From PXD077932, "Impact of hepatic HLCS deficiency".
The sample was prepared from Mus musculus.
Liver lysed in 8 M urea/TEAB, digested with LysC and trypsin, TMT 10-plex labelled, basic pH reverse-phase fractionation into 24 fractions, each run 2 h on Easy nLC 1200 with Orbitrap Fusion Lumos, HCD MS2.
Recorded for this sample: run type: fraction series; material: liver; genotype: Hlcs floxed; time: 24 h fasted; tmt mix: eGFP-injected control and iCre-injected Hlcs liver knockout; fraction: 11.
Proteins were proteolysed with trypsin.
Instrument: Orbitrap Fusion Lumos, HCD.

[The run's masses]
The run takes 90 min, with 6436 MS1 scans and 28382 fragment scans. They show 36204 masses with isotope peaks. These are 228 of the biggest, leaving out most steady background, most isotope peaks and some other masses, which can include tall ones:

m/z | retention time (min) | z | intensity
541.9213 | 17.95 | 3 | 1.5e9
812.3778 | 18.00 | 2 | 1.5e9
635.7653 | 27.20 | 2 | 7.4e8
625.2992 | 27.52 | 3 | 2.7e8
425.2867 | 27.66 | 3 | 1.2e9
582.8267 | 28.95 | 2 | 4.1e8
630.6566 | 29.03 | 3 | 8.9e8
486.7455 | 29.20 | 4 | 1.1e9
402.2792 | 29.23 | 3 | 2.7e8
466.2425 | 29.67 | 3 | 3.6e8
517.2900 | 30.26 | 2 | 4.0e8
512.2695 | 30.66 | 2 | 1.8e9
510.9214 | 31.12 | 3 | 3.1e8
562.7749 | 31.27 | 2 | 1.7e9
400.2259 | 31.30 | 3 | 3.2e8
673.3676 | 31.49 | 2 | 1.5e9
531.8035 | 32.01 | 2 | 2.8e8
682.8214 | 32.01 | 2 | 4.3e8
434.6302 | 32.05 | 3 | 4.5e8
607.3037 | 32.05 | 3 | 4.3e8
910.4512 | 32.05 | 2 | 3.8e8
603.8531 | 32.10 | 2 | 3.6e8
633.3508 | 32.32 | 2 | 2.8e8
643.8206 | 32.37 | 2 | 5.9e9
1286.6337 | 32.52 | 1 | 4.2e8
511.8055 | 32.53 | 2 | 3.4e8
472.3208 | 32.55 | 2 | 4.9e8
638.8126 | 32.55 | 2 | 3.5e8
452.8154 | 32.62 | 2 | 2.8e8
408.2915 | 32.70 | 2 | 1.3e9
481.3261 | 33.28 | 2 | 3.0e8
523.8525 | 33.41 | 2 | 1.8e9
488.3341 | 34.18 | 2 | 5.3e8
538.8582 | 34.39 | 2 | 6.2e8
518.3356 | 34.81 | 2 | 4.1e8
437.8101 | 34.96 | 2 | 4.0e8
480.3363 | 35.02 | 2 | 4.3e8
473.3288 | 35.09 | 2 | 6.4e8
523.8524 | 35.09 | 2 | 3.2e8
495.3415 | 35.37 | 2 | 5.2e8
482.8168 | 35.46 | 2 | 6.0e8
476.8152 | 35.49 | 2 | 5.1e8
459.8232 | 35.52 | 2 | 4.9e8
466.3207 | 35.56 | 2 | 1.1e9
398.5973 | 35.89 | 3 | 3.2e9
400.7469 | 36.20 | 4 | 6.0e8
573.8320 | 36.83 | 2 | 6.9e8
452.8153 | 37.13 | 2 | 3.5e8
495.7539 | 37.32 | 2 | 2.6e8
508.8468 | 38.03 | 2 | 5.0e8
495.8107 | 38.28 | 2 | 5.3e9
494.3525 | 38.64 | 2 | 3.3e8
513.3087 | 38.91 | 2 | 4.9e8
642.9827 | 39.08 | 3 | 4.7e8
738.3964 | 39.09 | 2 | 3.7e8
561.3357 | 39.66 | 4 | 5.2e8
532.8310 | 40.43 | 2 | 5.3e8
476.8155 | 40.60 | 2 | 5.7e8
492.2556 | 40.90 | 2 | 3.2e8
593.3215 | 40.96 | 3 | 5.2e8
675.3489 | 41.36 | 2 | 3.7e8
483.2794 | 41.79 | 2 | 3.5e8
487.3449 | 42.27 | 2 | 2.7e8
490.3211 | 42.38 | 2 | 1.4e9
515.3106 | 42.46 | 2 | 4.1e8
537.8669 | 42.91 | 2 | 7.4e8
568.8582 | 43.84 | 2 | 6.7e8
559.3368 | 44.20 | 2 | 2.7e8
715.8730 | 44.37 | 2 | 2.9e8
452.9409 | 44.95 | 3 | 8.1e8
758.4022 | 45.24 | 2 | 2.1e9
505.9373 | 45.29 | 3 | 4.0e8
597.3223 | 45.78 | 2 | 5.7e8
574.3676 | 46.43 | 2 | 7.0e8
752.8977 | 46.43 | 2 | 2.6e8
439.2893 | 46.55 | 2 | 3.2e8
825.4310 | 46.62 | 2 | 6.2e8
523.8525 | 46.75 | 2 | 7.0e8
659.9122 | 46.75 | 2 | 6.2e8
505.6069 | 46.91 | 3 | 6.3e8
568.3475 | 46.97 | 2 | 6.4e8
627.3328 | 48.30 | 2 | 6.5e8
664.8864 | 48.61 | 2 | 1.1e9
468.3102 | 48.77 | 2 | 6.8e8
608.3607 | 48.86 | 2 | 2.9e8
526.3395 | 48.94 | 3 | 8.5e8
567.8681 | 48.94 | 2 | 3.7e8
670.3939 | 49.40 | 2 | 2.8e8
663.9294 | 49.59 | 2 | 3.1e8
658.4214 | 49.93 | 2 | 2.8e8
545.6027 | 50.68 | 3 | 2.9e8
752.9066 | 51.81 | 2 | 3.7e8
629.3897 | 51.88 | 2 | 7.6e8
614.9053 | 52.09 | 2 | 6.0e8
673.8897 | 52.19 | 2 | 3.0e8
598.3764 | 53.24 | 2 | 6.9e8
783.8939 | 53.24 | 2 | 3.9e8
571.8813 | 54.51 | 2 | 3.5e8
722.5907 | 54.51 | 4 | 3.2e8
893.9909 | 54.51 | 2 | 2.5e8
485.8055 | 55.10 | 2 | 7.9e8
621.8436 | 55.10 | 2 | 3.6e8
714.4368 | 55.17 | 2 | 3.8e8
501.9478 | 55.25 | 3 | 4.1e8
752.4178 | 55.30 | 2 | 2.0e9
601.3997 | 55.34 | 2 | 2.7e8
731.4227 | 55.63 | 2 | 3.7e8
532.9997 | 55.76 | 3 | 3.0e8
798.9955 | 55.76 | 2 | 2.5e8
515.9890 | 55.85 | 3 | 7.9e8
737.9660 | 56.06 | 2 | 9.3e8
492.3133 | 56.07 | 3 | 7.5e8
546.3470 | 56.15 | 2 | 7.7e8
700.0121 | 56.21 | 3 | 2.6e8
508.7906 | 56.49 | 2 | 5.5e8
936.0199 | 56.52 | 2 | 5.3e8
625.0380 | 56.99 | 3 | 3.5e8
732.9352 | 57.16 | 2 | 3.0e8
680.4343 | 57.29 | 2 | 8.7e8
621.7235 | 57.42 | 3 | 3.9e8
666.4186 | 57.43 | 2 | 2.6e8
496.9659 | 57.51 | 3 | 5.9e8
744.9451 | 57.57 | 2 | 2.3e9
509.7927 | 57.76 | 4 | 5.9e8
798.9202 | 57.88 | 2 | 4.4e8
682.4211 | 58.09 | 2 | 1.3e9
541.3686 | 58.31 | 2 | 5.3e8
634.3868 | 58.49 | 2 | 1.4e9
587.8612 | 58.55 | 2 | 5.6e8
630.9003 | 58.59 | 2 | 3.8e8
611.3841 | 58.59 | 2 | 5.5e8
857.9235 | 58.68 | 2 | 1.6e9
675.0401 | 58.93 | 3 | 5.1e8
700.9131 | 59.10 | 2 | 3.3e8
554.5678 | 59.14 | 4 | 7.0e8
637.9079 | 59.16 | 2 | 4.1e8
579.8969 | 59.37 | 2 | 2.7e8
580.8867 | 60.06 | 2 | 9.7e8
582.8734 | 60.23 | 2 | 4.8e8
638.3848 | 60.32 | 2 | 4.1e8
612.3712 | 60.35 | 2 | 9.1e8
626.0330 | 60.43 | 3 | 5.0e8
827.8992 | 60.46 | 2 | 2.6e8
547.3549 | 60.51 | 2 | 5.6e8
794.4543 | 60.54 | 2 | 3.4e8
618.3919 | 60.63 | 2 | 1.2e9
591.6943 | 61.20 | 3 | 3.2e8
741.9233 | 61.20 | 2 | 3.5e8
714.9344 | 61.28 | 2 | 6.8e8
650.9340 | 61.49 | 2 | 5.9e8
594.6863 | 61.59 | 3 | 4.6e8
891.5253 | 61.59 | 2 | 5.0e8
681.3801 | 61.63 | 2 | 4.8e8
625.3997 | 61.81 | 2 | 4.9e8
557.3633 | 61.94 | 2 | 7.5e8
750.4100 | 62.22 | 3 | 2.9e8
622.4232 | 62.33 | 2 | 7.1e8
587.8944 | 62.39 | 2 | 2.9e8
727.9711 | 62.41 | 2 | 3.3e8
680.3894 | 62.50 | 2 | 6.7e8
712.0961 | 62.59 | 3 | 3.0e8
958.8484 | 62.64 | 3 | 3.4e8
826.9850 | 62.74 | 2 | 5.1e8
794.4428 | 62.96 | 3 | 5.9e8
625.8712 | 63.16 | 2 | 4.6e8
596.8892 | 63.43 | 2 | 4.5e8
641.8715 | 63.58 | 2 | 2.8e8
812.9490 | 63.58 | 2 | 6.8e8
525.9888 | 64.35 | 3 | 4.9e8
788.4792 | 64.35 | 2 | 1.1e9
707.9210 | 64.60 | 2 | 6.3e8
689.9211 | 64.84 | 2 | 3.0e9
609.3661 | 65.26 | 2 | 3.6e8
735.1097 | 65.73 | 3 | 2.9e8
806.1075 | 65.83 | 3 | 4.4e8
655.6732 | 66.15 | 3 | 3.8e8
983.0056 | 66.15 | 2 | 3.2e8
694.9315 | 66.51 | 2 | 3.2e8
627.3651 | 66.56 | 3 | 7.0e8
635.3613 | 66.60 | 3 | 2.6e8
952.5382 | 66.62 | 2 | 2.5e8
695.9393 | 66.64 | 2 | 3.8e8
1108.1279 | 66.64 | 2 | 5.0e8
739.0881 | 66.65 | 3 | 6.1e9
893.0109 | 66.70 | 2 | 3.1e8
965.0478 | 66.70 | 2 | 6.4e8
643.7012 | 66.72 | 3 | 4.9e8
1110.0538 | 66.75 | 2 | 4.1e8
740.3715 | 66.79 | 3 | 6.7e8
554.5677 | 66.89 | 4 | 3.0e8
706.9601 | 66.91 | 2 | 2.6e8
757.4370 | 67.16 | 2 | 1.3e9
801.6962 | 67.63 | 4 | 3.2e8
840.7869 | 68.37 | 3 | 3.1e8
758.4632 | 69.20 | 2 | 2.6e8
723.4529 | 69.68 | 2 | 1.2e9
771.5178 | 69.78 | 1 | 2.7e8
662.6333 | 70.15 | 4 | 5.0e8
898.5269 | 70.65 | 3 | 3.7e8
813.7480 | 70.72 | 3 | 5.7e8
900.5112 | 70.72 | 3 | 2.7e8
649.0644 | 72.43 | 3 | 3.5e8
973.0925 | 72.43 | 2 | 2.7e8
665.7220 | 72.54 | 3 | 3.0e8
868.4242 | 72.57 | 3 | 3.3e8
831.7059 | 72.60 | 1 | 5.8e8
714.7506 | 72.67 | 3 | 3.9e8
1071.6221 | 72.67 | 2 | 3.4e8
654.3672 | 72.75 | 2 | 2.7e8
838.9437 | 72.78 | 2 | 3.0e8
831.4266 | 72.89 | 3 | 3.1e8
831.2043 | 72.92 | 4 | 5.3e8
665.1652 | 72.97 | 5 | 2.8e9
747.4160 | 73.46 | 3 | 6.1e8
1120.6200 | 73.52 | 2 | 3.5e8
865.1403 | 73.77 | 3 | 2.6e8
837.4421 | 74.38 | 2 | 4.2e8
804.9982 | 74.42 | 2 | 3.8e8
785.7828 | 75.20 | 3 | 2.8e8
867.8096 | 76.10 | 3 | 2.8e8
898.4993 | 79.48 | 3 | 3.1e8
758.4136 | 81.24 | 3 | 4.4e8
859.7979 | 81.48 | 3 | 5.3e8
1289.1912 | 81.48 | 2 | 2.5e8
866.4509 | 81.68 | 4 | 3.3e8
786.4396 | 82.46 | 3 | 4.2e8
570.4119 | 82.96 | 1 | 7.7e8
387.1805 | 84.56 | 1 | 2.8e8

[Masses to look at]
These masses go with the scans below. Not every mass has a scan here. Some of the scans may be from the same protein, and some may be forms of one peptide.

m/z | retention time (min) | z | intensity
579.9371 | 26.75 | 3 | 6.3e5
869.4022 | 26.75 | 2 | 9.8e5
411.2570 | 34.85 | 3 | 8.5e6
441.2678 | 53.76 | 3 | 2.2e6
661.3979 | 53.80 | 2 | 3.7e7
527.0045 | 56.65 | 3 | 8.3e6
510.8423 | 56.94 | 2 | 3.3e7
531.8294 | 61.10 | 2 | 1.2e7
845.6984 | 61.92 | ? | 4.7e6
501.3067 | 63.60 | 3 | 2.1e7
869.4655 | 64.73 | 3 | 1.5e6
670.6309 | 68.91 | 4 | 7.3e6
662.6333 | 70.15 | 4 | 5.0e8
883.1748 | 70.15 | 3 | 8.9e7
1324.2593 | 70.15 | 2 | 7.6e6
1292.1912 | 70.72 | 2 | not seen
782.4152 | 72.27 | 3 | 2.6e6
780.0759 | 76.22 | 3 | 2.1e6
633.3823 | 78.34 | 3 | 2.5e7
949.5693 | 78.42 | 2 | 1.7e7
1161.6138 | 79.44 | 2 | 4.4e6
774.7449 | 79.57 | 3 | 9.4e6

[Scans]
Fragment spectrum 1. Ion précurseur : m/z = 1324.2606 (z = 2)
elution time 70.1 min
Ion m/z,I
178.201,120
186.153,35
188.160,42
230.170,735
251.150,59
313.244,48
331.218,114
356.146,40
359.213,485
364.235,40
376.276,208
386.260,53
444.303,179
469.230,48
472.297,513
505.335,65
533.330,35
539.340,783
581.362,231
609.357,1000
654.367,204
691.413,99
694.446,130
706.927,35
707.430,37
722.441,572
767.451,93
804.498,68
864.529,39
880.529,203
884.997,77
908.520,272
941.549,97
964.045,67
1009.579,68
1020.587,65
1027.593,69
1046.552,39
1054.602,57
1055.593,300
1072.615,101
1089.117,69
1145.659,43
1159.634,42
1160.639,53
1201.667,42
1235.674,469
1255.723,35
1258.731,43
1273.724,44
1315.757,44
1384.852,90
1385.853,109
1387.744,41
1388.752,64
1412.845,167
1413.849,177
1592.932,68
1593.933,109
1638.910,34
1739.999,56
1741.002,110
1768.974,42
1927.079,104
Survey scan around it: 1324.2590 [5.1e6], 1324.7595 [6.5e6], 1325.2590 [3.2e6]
Ions assigned:
376.276	y1
539.340	y2
654.367	y3
767.451	y4
880.529	y5
1009.579	y6
1235.674	y8
1592.932	y9
1739.999	y10
359.213	b1
472.297	b2
609.357	b3
722.441	b4
908.520	b5
1055.593	b6
1412.845	b7
706.927	b7++
331.218	a1
444.303	a2
581.362	a3
694.446	a4
1027.593	a6
1384.852	a7
1315.757	parent-NH3++
251.150	int IH
356.146	int PEE
364.235	int IHL
469.230	int PEEL
505.335	int FK[+229.1629]
691.413	int WFK[+229.1629]
804.498	int LWFK[+229.1629]
230.170	cleaved tag
707.430	b7++ iso1
1385.853	a7 iso1
1413.849	b7 iso1
1593.933	y9 iso1
1741.002	y10 iso1
Best hit: [+229.1629]-EIHLWFK[+229.1629]PEELIDYK[+229.1629]
Confidence in the match: very strong
Close rivals: none

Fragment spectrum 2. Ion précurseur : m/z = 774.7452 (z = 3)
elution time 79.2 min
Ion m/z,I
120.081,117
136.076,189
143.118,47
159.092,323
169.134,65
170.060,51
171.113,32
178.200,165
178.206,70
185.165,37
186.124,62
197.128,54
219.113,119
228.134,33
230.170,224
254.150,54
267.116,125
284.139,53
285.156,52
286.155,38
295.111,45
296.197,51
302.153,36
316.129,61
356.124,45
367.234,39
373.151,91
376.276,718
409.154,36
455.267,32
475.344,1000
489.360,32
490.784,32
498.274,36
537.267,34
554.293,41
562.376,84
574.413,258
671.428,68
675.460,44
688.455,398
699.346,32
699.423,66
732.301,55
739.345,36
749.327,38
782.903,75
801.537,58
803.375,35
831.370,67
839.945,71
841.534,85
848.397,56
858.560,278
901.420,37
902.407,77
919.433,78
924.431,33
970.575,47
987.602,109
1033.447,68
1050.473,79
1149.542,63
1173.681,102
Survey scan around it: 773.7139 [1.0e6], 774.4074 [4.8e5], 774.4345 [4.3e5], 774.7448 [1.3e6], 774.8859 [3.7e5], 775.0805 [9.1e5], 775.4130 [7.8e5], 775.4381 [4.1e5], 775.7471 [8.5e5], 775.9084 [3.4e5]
Ions assigned:
376.276	y1
475.344	y2
574.413	y3
688.455	y4
801.537	y5
858.560	y6
987.602	y7
1173.681	y8
295.111	b2
409.154	b3
749.327	b7
848.397	b8
919.433	b9
1050.473	b10
1149.542	b11
671.428	y4-NH3
841.534	y6-NH3
970.575	y7-NH3
732.301	b7-NH3
831.370	b8-NH3
901.420	b9-H2O
902.407	b9-NH3
1033.447	b10-NH3
267.116	a2
143.118	int VA-CO
169.134	int PV-CO
171.113	int VA
197.128	int PV
228.134	int LN
254.150	int GPV
285.156	int GLN
286.155	int VW
296.197	int PVV
302.153	int VAM
316.129	int WE
367.234	int PVVA
373.151	int WEG
498.274	int PVVAM
136.076	imm. Y
159.092	imm. W
230.170	cleaved tag
Best hit: YMNSGPVVAMVWEGLNVVK[+229.1629]
Confidence in the match: very strong
Close rivals: none

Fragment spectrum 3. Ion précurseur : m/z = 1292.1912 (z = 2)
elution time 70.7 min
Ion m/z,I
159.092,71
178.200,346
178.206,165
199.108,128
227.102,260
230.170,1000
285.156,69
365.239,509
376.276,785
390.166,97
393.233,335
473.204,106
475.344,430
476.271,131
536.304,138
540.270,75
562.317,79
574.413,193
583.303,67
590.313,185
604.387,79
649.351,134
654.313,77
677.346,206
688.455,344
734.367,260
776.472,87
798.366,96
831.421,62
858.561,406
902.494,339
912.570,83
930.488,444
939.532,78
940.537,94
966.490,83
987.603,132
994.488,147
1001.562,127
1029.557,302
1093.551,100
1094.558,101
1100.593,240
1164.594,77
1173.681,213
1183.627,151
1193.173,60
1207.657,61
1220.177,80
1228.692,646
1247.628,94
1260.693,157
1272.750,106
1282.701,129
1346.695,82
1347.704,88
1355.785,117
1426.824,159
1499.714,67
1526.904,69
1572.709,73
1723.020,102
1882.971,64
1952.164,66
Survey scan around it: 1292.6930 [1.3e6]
Compared with scan 2, this peptide measures about 261.15 Da heavier. Shared peaks include that scan's y1, y2, y3, y4, y6, y7 and y8.
Ions assigned:
376.276	y1
475.344	y2
574.413	y3
688.455	y4
858.561	y6
987.603	y7
1173.681	y8
1272.750	y9
393.233	b1
540.270	b2
654.313	b3
798.366	b5
994.488	b7
1093.551	b8
1164.594	b9
1355.785	y10-CH4SO
1426.824	y11-CH4SO
476.271	b2-CH4SO
590.313	b3-CH4SO
677.346	b4-CH4SO
734.367	b5-CH4SO
831.421	b6-CH4SO
930.488	b7-CH4SO
1029.557	b8-CH4SO
1100.593	b9-CH4SO
1247.628	b10-CH4SO
1346.695	b11-CH4SO
365.239	a1
966.490	a7
285.156	int GLN
159.092	imm. W
230.170	cleaved tag
1094.558	b8 iso1
1347.704	b11-CH4SO iso1
Best hit: [+229.1629]-YM[+15.9949]NSGPVVAM[+15.9949]VWEGLNVVK[+229.1629]
Confidence in the match: very strong
Close rivals: none

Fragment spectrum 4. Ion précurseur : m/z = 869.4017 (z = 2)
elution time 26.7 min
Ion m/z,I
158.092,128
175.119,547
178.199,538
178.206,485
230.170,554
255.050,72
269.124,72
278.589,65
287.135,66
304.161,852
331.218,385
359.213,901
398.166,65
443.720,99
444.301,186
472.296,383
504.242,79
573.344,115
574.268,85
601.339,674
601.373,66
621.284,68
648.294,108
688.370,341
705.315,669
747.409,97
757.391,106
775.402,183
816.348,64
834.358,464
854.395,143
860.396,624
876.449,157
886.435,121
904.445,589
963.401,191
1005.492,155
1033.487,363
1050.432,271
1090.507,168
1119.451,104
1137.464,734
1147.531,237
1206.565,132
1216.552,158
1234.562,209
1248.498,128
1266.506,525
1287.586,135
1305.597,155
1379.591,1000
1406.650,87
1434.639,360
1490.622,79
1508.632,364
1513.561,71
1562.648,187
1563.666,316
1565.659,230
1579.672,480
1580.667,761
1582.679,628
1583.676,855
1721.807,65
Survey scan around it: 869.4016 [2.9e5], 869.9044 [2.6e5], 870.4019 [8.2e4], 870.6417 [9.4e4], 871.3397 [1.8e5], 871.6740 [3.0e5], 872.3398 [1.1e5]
Ions assigned:
175.119	y1
304.161	y2
504.242	y4
648.294	y6
705.315	y7
834.358	y8
963.401	y9
1050.432	y10
1137.464	y11
1266.506	y12
1379.591	y13
359.213	b1
472.296	b2
601.339	b3
688.370	b4
775.402	b5
904.445	b6
1033.487	b7
1090.507	b8
1147.531	b9
1234.562	b10
1305.597	b11
1434.639	b12
158.092	y1-NH3
287.135	y2-NH3
816.348	y8-H2O
1119.451	y11-H2O
1248.498	y12-H2O
757.391	b5-H2O
886.435	b6-H2O
1216.552	b10-H2O
1287.586	b11-H2O
331.218	a1
444.301	a2
573.344	a3
747.409	a5
876.449	a6
1005.492	a7
1206.565	a10
1406.650	a12
860.396	parent-H2O++
230.170	cleaved tag
Best hit: [+229.1629]-ELESSEEGGSAEER
Confidence in the match: very strong
Close rivals: none

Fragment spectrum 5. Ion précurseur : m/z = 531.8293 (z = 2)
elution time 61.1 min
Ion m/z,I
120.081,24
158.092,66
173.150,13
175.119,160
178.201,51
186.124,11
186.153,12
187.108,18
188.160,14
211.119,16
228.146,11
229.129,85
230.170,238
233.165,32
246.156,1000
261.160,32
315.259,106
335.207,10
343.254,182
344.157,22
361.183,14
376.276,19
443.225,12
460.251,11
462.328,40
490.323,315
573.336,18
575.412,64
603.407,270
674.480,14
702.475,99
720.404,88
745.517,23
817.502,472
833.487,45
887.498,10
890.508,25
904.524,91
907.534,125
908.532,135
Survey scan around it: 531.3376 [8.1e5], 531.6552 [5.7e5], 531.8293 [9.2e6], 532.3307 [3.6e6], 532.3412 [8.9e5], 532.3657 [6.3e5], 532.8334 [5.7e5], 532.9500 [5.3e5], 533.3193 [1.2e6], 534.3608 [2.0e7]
Ions assigned:
175.119	y1
246.156	y2
361.183	y3
460.251	y4
573.336	y5
720.404	y6
343.254	b1
490.323	b2
603.407	b3
702.475	b4
817.502	b5
158.092	y1-NH3
228.146	y2-H2O
229.129	y2-NH3
344.157	y3-NH3
443.225	y4-NH3
315.259	a1
462.328	a2
575.412	a3
674.480	a4
233.165	int FI-CO
261.160	int FI
120.081	imm. F
230.170	cleaved tag
Best hit: [+229.1629]-LFIVDAR
Confidence in the match: very strong
Close rivals: none

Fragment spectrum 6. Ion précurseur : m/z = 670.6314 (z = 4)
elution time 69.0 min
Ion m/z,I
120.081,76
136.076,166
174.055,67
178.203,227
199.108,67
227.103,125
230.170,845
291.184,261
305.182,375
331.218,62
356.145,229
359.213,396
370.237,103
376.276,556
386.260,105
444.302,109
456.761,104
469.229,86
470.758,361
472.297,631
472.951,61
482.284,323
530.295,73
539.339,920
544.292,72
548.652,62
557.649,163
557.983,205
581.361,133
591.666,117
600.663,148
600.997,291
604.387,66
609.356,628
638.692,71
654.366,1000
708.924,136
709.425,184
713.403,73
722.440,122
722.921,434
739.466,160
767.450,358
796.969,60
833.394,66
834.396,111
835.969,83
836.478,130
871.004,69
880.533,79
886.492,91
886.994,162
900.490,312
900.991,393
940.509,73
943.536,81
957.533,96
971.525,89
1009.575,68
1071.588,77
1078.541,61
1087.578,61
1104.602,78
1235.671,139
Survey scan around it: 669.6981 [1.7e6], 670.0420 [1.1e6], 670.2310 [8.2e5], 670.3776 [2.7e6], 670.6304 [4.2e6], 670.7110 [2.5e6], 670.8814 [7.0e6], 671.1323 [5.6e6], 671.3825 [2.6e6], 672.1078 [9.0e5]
Against scan 1, this peptide measures about 31.99 Da heavier. Shared peaks include scan 1's b4, y1, y2, y3, y4, y5, y6 and y8. Shifted by that mass, divided by the ion's charge: that scan's b5 to 940.509, b6 to 1087.578, b7++ to 722.921.
Ions assigned:
376.276	y1
539.339	y2
654.366	y3
767.450	y4
880.533	y5
1009.575	y6
1235.671	y8
796.969	y9++
1104.602	y13++
359.213	b1
472.297	b2
609.356	b3
305.182	b3++
722.440	b4
940.509	b5
470.758	b5++
1087.578	b6
544.292	b6++
722.921	b7++
482.284	b7+++
835.969	b9++
557.649	b9+++
900.490	b10++
600.663	b10+++
331.218	a1
444.302	a2
581.361	a3
199.108	int PE-CO
227.103	int PE
356.145	int PEE
469.229	int PEEL
713.403	int K[+229.1629]PEE
120.081	imm. F
136.076	imm. Y
230.170	cleaved tag
557.983	b9+++ iso1
600.997	b10+++ iso1
900.991	b10++ iso1
Best hit: [+229.1629]-EIHLW[+31.9898]FK[+229.1629]PEELIDYK[+229.1629]
Confidence in the match: strong
Close rivals: none

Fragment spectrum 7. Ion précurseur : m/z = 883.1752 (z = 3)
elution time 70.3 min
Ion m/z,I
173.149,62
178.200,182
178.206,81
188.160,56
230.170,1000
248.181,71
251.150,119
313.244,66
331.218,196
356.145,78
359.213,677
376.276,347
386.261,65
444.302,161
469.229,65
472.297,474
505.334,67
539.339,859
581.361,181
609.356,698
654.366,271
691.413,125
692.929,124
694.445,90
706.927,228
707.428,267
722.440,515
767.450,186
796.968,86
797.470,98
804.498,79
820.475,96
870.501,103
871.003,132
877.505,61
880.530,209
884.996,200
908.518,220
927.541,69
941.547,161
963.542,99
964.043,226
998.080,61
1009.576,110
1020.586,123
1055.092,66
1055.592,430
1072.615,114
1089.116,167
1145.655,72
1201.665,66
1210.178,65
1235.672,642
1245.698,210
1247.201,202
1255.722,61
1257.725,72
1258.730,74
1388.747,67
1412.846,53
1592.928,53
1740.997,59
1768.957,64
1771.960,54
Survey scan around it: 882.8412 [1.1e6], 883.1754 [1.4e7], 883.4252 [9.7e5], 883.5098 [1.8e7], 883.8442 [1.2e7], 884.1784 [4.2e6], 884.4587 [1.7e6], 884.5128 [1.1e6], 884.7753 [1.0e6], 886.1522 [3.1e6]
The same neutral mass as scan 1, in a different charge state and at about the same time. Recurring here: that scan's y1, y2, y3, y4, y5, y6, y8 and y9.
Ions assigned:
376.276	y1
539.339	y2
654.366	y3
767.450	y4
880.530	y5
1009.576	y6
1235.672	y8
1592.928	y9
796.968	y9++
870.501	y10++
963.542	y11++
359.213	b1
472.297	b2
609.356	b3
722.440	b4
908.518	b5
1055.592	b6
1412.846	b7
706.927	b7++
1055.092	b13++
331.218	a1
444.302	a2
581.361	a3
694.445	a4
877.505	parent-NH3+++
251.150	int IH
356.145	int PEE
469.229	int PEEL
505.334	int FK[+229.1629]
691.413	int WFK[+229.1629]
804.498	int LWFK[+229.1629]
230.170	cleaved tag
707.428	b7++ iso1
797.470	y9++ iso1
871.003	y10++ iso1
964.043	y11++ iso1
Best hit: [+229.1629]-EIHLWFK[+229.1629]PEELIDYK[+229.1629]
Confidence in the match: very strong
Close rivals: none

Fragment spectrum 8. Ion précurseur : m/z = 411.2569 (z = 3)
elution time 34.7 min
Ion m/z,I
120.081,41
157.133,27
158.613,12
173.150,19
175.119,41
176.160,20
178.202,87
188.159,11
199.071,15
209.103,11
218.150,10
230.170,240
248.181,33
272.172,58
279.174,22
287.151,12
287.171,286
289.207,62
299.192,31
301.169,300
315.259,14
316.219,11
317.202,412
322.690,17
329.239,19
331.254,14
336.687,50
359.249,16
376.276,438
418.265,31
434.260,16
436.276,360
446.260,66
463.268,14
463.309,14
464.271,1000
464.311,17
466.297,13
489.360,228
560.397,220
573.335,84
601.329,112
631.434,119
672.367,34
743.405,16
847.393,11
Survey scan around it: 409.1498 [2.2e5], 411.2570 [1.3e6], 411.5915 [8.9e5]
Ions assigned:
376.276	y1
560.397	y3
631.434	y4
316.219	y4++
601.329	b3
672.367	b4
359.249	y1-NH3
573.335	a3
230.170	cleaved tag
Best hit: [+229.1629]-NWAAIAK[+229.1629]
Confidence in the match: weak
Close rivals: [+229.1629]-NWAAAIK[+229.1629], very weak
These differ by one swap of neighbours.

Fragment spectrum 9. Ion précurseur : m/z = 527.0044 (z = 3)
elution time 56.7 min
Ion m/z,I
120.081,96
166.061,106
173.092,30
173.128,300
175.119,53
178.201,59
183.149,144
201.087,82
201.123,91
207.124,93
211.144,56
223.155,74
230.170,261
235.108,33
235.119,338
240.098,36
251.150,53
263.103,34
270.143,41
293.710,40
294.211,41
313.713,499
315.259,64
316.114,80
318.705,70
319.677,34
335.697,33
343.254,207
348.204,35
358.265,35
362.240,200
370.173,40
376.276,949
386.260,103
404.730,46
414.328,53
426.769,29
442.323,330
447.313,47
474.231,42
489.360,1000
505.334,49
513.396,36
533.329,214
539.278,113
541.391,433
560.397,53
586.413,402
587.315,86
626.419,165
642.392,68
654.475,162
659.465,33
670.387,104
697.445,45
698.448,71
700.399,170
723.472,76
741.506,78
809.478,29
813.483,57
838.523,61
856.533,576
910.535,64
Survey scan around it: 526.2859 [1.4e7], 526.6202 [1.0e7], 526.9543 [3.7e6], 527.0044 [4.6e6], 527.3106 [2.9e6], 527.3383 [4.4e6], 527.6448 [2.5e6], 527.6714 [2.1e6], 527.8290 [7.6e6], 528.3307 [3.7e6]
Ions assigned:
376.276	y1
489.360	y2
626.419	y3
313.713	y3++
723.472	y4
362.240	y4++
343.254	b1
442.323	b2
541.391	b3
654.475	b4
741.506	b5
856.533	b6
358.265	y1-H2O
838.523	b6-H2O
315.259	a1
414.328	a2
513.396	a3
173.128	int IS-CO
201.123	int IS
207.124	int PH-CO
223.155	int HI-CO
235.119	int PH
251.150	int HI
348.204	int PHI
230.170	cleaved tag
Best hit: [+229.1629]-LVVISDPHIK[+229.1629]
Confidence in the match: very strong
Close rivals: none

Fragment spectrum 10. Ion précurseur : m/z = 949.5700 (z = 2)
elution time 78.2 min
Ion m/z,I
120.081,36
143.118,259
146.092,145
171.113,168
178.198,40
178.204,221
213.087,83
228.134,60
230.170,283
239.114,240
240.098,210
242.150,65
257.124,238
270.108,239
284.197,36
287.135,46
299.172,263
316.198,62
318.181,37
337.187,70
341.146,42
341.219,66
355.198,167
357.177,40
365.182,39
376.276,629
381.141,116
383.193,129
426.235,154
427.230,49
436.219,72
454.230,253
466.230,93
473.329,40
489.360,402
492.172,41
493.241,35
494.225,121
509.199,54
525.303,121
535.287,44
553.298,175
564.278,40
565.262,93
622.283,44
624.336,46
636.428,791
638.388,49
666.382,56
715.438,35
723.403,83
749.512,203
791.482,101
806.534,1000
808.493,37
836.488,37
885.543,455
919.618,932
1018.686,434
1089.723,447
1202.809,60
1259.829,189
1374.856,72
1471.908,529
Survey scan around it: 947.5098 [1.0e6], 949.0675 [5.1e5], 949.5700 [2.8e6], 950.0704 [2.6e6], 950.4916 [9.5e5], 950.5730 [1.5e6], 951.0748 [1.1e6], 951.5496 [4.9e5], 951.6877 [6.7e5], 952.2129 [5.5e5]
Ions assigned:
376.276	y1
489.360	y2
636.428	y3
749.512	y4
806.534	y5
919.618	y6
1018.686	y7
1089.723	y8
1202.809	y9
1259.829	y10
1374.856	y11
1471.908	y12
171.113	b2
299.172	b3
427.230	b4
791.482	y13-H2O++
622.283	b6-NH3
143.118	a2
213.087	int PD
228.134	int VQ
242.150	int GLA
257.124	int QQ
270.108	int PDG
284.197	int LAV
318.181	int GIF
341.146	int QPD
341.219	int GLAV
357.177	int DGLA
383.193	int PDGL
454.230	int PDGLA
553.298	int PDGLAV
120.081	imm. F
230.170	cleaved tag
Best hit: AVQQPDGLAVLGIFLK[+229.1629]
Confidence in the match: very strong
Close rivals: none

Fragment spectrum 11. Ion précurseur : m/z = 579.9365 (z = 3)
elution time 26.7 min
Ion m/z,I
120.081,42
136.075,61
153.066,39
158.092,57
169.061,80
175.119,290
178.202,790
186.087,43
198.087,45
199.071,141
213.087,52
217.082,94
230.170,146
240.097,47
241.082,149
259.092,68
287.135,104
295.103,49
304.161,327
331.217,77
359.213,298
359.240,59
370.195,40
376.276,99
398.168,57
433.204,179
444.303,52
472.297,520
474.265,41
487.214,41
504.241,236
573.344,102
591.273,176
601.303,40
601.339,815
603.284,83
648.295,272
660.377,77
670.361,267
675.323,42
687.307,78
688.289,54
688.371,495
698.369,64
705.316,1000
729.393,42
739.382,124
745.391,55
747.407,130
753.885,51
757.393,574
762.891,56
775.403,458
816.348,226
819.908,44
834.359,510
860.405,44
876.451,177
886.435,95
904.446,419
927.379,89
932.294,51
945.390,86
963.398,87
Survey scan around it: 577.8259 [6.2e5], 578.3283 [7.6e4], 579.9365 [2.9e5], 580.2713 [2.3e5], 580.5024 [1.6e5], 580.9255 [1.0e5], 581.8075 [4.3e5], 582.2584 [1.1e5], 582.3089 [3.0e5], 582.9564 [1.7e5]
Same neutral mass as scan 4, at another charge and at about the same time. Shared peaks include scan 4's b6, y1, y2, y4, y6, y7, y8 and y9.
Ions assigned:
175.119	y1
304.161	y2
433.204	y3
504.241	y4
591.273	y5
648.295	y6
705.316	y7
834.359	y8
963.398	y9
359.213	b1
472.297	b2
601.339	b3
688.371	b4
775.403	b5
904.446	b6
158.092	y1-NH3
287.135	y2-NH3
487.214	y4-NH3
687.307	y7-H2O
688.289	y7-NH3
816.348	y8-H2O
945.390	y9-H2O
670.361	b4-H2O
757.393	b5-H2O
886.435	b6-H2O
331.217	a1
444.303	a2
573.344	a3
660.377	a4
747.407	a5
876.451	a6
199.071	int ES-H2O
217.082	int ES
241.082	int EE-H2O
259.092	int EE
230.170	cleaved tag
Best hit: [+229.1629]-ELESSEEGGSAEER
Confidence in the match: very strong
Close rivals: none

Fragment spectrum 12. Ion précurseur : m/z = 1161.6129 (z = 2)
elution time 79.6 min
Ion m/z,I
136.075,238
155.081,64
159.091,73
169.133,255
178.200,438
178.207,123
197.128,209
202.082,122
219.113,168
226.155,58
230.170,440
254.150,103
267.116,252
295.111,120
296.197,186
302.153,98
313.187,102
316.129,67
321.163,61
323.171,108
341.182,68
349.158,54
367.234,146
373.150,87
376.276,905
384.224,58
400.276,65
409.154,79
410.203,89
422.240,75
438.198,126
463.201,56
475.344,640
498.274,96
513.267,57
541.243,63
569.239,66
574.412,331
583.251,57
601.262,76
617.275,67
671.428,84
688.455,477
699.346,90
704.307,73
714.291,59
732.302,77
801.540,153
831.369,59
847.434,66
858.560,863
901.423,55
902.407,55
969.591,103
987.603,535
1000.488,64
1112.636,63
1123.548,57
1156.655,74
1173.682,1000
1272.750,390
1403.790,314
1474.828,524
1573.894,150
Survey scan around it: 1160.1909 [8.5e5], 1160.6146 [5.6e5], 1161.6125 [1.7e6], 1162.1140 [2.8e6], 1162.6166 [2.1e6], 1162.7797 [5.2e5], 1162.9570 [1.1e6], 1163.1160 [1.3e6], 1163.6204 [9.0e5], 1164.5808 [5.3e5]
The same neutral mass as scan 2, in a different charge state and at about the same time. Shared peaks include scan 2's y1, y2, y3, y4, y5, y6, y7 and y8.
Ions assigned:
376.276	y1
475.344	y2
574.412	y3
688.455	y4
801.540	y5
858.560	y6
987.603	y7
1173.682	y8
1272.750	y9
1403.790	y10
1474.828	y11
1573.894	y12
295.111	b2
409.154	b3
671.428	y4-NH3
969.591	y7-H2O
1156.655	y8-NH3
732.302	b7-NH3
831.369	b8-NH3
901.423	b9-H2O
902.407	b9-NH3
267.116	a2
155.081	int GP
169.133	int PV-CO
197.128	int PV
202.082	int NS
254.150	int GPV
296.197	int PVV
302.153	int VAM
313.187	int NVV
316.129	int WE
341.182	int SGPV
367.234	int PVVA
373.150	int WEG
384.224	int GLNV
498.274	int PVVAM
136.075	imm. Y
159.091	imm. W
230.170	cleaved tag
Best hit: YMNSGPVVAMVWEGLNVVK[+229.1629]
Confidence in the match: very strong
Close rivals: none

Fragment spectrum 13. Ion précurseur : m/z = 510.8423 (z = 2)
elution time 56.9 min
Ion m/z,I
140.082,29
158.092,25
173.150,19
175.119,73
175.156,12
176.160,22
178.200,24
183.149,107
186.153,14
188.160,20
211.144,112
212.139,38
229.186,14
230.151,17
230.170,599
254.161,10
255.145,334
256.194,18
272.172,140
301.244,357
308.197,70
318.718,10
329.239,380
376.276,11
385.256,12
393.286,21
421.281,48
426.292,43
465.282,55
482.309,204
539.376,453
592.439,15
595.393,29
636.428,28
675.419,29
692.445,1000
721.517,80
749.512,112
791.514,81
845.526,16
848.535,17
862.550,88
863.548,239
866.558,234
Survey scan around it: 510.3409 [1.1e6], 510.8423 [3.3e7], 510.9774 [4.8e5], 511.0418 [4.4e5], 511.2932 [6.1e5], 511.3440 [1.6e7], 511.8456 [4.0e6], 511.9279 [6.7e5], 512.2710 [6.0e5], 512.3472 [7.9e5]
Ions assigned:
175.119	y1
272.172	y2
385.256	y3
482.309	y4
595.393	y5
692.445	y6
329.239	b1
426.292	b2
539.376	b3
636.428	b4
749.512	b5
158.092	y1-NH3
254.161	y2-H2O
255.145	y2-NH3
465.282	y4-NH3
675.419	y6-NH3
301.244	a1
721.517	a5
183.149	int PI-CO
211.144	int PI
308.197	int PIP
421.281	int PIPI
230.170	cleaved tag
Best hit: [+229.1629]-VPIPIPR
Confidence in the match: very strong
Close rivals: none

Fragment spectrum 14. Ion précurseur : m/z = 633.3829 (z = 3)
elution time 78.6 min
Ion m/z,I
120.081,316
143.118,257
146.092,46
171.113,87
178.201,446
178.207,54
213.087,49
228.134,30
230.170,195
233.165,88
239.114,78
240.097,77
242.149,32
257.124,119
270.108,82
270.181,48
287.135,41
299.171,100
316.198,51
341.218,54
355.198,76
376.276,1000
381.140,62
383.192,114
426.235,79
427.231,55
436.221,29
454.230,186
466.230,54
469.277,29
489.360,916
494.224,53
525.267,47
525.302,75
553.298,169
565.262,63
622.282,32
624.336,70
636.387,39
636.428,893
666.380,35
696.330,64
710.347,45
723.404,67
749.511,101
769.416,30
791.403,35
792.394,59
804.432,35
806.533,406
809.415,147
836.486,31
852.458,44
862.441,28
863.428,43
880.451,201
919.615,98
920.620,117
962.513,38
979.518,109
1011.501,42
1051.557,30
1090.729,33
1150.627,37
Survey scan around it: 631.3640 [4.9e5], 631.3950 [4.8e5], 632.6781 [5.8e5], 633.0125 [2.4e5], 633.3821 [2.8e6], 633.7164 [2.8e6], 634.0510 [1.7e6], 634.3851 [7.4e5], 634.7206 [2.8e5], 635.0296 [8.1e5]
Same neutral mass as scan 10, in a different charge state and at about the same time. Recurring here: scan 10's b3, b4, y1, y2, y3, y4, y5 and y6.
Ions assigned:
376.276	y1
489.360	y2
636.428	y3
749.511	y4
806.533	y5
919.615	y6
171.113	b2
299.171	b3
427.231	b4
696.330	b7
809.415	b8
880.451	b9
979.518	b10
622.282	b6-NH3
791.403	b8-H2O
792.394	b8-NH3
862.441	b9-H2O
863.428	b9-NH3
143.118	a2
852.458	a9
213.087	int PD
228.134	int VQ
242.149	int GLA
257.124	int QQ
270.108	int PDG
270.181	int VLG
341.218	int GLAV
383.192	int PDGL
454.230	int PDGLA
553.298	int PDGLAV
120.081	imm. F
230.170	cleaved tag
Best hit: AVQQPDGLAVLGIFLK[+229.1629]
Confidence in the match: very strong
Close rivals: none

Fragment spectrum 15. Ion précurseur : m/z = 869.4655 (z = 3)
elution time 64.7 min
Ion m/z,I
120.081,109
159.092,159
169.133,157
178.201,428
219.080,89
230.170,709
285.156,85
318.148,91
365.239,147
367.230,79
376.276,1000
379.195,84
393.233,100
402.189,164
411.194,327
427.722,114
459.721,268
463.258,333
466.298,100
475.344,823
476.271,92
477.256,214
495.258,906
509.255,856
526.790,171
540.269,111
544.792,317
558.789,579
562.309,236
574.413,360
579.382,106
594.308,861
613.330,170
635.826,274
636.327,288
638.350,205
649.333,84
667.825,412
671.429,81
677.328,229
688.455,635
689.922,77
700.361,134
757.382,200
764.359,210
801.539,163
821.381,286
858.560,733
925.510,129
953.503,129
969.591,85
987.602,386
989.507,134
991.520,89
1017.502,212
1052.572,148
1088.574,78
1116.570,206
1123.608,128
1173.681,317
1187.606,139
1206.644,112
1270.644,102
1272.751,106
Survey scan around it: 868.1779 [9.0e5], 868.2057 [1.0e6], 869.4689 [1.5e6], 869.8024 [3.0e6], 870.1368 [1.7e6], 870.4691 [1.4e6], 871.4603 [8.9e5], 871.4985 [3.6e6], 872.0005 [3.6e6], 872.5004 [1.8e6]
Ions assigned:
376.276	y1
475.344	y2
574.413	y3
688.455	y4
801.539	y5
858.560	y6
987.602	y7
1173.681	y8
1272.751	y9
393.233	b1
540.269	b2
677.328	b3
764.359	b4
821.381	b5
411.194	b5++
459.721	b6++
1017.502	b7
509.255	b7++
1116.570	b8
558.789	b8++
1187.606	b9
594.308	b9++
667.825	b10++
671.429	y4-NH3
969.591	y7-H2O
476.271	b2-CH4SO
613.330	b3-CH4SO
700.361	b4-CH4SO
757.382	b5-CH4SO
402.189	b5-H2O++
953.503	b7-CH4SO
1052.572	b8-CH4SO
1123.608	b9-CH4SO
1270.644	b10-CH4SO
365.239	a1
649.333	a3
989.507	a7
1088.574	a8
219.080	int AM[+15.9949]
285.156	int GLN
318.148	int VAM[+15.9949]
159.092	imm. W
230.170	cleaved tag
Best hit: [+229.1629]-YM[+15.9949]HSGPVVAM[+15.9949]VWEGLNVVK[+229.1629]
Confidence in the match: very strong
Close rivals: none

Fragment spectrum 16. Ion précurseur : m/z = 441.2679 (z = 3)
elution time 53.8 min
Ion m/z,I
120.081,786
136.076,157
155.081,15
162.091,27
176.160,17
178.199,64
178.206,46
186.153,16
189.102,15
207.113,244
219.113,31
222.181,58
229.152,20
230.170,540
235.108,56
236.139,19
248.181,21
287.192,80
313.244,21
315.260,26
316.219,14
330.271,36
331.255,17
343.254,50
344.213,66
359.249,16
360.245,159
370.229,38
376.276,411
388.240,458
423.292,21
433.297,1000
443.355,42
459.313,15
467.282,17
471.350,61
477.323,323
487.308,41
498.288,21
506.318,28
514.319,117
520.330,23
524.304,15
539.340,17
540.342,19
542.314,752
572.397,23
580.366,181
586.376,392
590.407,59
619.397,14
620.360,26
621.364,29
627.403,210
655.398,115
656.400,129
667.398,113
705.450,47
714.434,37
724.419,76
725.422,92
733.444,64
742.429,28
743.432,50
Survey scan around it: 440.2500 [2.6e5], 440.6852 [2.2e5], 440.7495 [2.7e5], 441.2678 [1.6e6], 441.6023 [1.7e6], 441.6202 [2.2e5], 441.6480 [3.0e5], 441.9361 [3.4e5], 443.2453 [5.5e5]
Ions assigned:
376.276	y1
433.297	y2
580.366	y3
667.398	y4
287.192	b1
388.240	b2
542.314	b4
655.398	b5
742.429	b6
359.249	y1-NH3
370.229	b2-H2O
467.282	b3-H2O
524.304	b4-H2O
724.419	b6-H2O
360.245	a2
514.319	a4
627.403	a5
714.434	a6
155.081	int PG
207.113	int SF-CO
235.108	int SF
120.081	imm. F
230.170	cleaved tag
Best hit: [+229.1629]-GTPGLSFGK[+229.1629]
Confidence in the match: very strong
Close rivals: none

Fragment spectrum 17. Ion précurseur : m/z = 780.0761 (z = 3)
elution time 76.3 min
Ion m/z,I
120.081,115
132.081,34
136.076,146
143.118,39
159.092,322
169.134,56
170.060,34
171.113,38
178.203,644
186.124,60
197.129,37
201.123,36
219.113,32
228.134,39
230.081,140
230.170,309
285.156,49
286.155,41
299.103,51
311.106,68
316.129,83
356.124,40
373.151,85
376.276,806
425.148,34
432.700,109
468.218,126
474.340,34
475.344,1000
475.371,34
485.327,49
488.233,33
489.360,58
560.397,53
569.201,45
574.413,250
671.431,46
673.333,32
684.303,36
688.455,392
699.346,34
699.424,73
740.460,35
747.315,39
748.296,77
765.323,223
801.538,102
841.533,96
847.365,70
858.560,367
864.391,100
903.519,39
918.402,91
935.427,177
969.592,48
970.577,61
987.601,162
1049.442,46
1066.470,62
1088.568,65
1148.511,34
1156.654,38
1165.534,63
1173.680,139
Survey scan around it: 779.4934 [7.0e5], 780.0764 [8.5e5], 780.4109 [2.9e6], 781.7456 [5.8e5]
Relative to scan 3, the neutral mass is about 245.16 Da lighter. Recurring here: scan 3's y1, y2, y3, y4, y6, y7 and y8.
Ions assigned:
376.276	y1
475.344	y2
574.413	y3
688.455	y4
801.538	y5
858.560	y6
987.601	y7
1173.680	y8
311.106	b2
425.148	b3
569.201	b5
765.323	b7
864.391	b8
935.427	b9
1066.470	b10
1165.534	b11
671.431	y4-NH3
841.533	y6-NH3
969.592	y7-H2O
970.577	y7-NH3
1156.654	y8-NH3
747.315	b7-H2O
748.296	b7-NH3
847.365	b8-NH3
918.402	b9-NH3
1049.442	b10-NH3
1148.511	b11-NH3
143.118	int VA-CO
169.134	int PV-CO
171.113	int VA
197.129	int PV
228.134	int LN
285.156	int GLN
286.155	int VW
316.129	int WE
373.151	int WEG
488.233	int AMVW
136.076	imm. Y
159.092	imm. W
230.170	cleaved tag
Best hit: YM[+15.9949]NSGPVVAMVWEGLNVVK[+229.1629]
Confidence in the match: very strong
Close rivals: none

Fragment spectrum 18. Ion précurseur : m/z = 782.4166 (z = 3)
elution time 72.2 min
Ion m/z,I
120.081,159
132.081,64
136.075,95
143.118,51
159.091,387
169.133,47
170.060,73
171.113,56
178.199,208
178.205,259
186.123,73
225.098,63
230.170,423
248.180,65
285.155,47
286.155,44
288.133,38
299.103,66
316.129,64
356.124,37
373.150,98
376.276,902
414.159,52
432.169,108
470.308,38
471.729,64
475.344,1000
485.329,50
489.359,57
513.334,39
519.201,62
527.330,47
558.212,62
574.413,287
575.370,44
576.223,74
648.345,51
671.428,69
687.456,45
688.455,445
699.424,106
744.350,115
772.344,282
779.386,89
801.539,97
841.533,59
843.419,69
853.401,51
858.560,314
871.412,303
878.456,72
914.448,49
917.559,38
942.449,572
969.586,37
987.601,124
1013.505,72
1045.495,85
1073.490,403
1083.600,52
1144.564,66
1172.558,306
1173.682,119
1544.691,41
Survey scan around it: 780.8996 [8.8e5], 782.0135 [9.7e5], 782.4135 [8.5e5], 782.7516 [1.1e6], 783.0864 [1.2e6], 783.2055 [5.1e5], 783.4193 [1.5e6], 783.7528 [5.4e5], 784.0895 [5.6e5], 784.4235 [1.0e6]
Against scan 15, this peptide measures about 261.15 Da lighter. The peaks in common include that scan's y1, y2, y3, y4, y5, y6, y7 and y8.
Ions assigned:
376.276	y1
475.344	y2
574.413	y3
688.455	y4
801.539	y5
858.560	y6
987.601	y7
1173.682	y8
432.169	b3
519.201	b4
576.223	b5
772.344	b7
871.412	b8
942.449	b9
471.729	b9++
1073.490	b10
1172.558	b11
744.350	b13++
1544.691	b14
671.428	y4-NH3
841.533	y6-NH3
969.586	y7-H2O
414.159	b3-H2O
558.212	b5-H2O
853.401	b8-H2O
843.419	a8
1045.495	a10
1144.564	a11
143.118	int VA-CO
171.113	int VA
225.098	int HS
285.155	int GLN
286.155	int VW
288.133	int WE-CO
316.129	int WE
373.150	int WEG
136.075	imm. Y
159.091	imm. W
230.170	cleaved tag
Best hit: YMHSGPVVAMVWEGLNVVK[+229.1629]
Confidence in the match: very strong
Close rivals: none

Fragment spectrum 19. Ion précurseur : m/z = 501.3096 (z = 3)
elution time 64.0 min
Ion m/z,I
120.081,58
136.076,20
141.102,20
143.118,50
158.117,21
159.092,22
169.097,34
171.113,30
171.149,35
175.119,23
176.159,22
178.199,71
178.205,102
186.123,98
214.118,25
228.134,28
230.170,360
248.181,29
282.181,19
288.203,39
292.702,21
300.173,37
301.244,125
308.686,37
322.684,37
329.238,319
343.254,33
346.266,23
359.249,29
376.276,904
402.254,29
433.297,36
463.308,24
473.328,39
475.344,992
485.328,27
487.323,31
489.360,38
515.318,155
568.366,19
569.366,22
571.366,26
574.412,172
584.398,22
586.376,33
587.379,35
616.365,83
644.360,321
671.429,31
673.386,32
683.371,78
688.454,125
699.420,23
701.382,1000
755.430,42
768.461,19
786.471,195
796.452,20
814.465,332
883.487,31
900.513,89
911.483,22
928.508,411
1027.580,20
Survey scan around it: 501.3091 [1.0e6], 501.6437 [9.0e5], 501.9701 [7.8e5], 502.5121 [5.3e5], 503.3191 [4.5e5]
Relative to scan 12, the neutral mass is about 820.30 Da lighter. Shared peaks include scan 12's y1, y2, y3 and y4.
Ions assigned:
376.276	y1
475.344	y2
574.412	y3
688.454	y4
329.238	b1
515.318	b2
644.360	b3
701.382	b4
814.465	b5
928.508	b6
1027.580	b7
359.249	y1-NH3
671.429	y4-NH3
683.371	b4-H2O
796.452	b5-H2O
911.483	b6-NH3
301.244	a1
487.323	a2
616.365	a3
673.386	a4
786.471	a5
900.513	a6
143.118	int GL-CO
171.113	int GL
186.123	int NV-CO
214.118	int NV
228.134	int LN
159.092	imm. W
230.170	cleaved tag
Best hit: [+229.1629]-VWEGLNVVK[+229.1629]
Confidence in the match: very strong
Close rivals: none

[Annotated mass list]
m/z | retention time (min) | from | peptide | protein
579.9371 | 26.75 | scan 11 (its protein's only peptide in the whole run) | [+229.1629]-ELESSEEGGSAEER | Protein Njmu-R1 (Q9CYI0) (rests on one peptide)
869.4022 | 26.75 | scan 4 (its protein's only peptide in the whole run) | [+229.1629]-ELESSEEGGSAEER | Protein Njmu-R1 (Q9CYI0) (rests on one peptide)
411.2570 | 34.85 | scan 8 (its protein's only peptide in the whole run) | [+229.1629]-NWAAIAK[+229.1629] (only a guess) | Ncor1, if the peptide is right (rests on one peptide)
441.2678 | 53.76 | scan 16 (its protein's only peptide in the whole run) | [+229.1629]-GTPGLSFGK[+229.1629] | Acad8 (rests on one peptide)
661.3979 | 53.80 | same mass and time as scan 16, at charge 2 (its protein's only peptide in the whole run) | [+229.1629]-GTPGLSFGK[+229.1629] | Acad8 (rests on one peptide)
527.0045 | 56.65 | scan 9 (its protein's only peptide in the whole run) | [+229.1629]-LVVISDPHIK[+229.1629] | Ganc (rests on one peptide)
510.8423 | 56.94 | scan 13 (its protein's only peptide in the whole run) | [+229.1629]-VPIPIPR | Cyp4a12a (or a close relative) (rests on one peptide)
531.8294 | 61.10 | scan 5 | [+229.1629]-LFIVDAR | Nsfl1c
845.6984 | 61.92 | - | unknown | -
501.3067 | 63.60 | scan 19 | [+229.1629]-VWEGLNVVK[+229.1629] | Nme1 (or a close relative)
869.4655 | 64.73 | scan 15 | [+229.1629]-YM[+15.9949]HSGPVVAM[+15.9949]VWEGLNVVK[+229.1629] | Nme1
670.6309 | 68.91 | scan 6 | [+229.1629]-EIHLW[+31.9898]FK[+229.1629]PEELIDYK[+229.1629] | a variant or close relative of Nme1
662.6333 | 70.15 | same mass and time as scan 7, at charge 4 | [+229.1629]-EIHLWFK[+229.1629]PEELIDYK[+229.1629] | a variant or close relative of Nme1
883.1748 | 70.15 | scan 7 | [+229.1629]-EIHLWFK[+229.1629]PEELIDYK[+229.1629] | a variant or close relative of Nme1
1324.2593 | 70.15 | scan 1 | [+229.1629]-EIHLWFK[+229.1629]PEELIDYK[+229.1629] | a variant or close relative of Nme1
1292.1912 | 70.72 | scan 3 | [+229.1629]-YM[+15.9949]NSGPVVAM[+15.9949]VWEGLNVVK[+229.1629] | a variant or close relative of Nme1
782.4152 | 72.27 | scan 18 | YMHSGPVVAMVWEGLNVVK[+229.1629] | Nme1
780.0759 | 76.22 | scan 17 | YM[+15.9949]NSGPVVAMVWEGLNVVK[+229.1629] | a variant or close relative of Nme1
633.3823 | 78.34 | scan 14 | AVQQPDGLAVLGIFLK[+229.1629] | Ca2
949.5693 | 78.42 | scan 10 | AVQQPDGLAVLGIFLK[+229.1629] | Ca2
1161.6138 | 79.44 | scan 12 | YMNSGPVVAMVWEGLNVVK[+229.1629] | a variant or close relative of Nme1
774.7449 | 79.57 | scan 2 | YMNSGPVVAMVWEGLNVVK[+229.1629] | a variant or close relative of Nme1

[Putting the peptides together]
- Scans 1, 2, 3, 6, 7, 12, 15, 17, 18 and 19: 4 peptides of Nucleoside diphosphate kinase A (Nme1, P15532) or of its close relatives.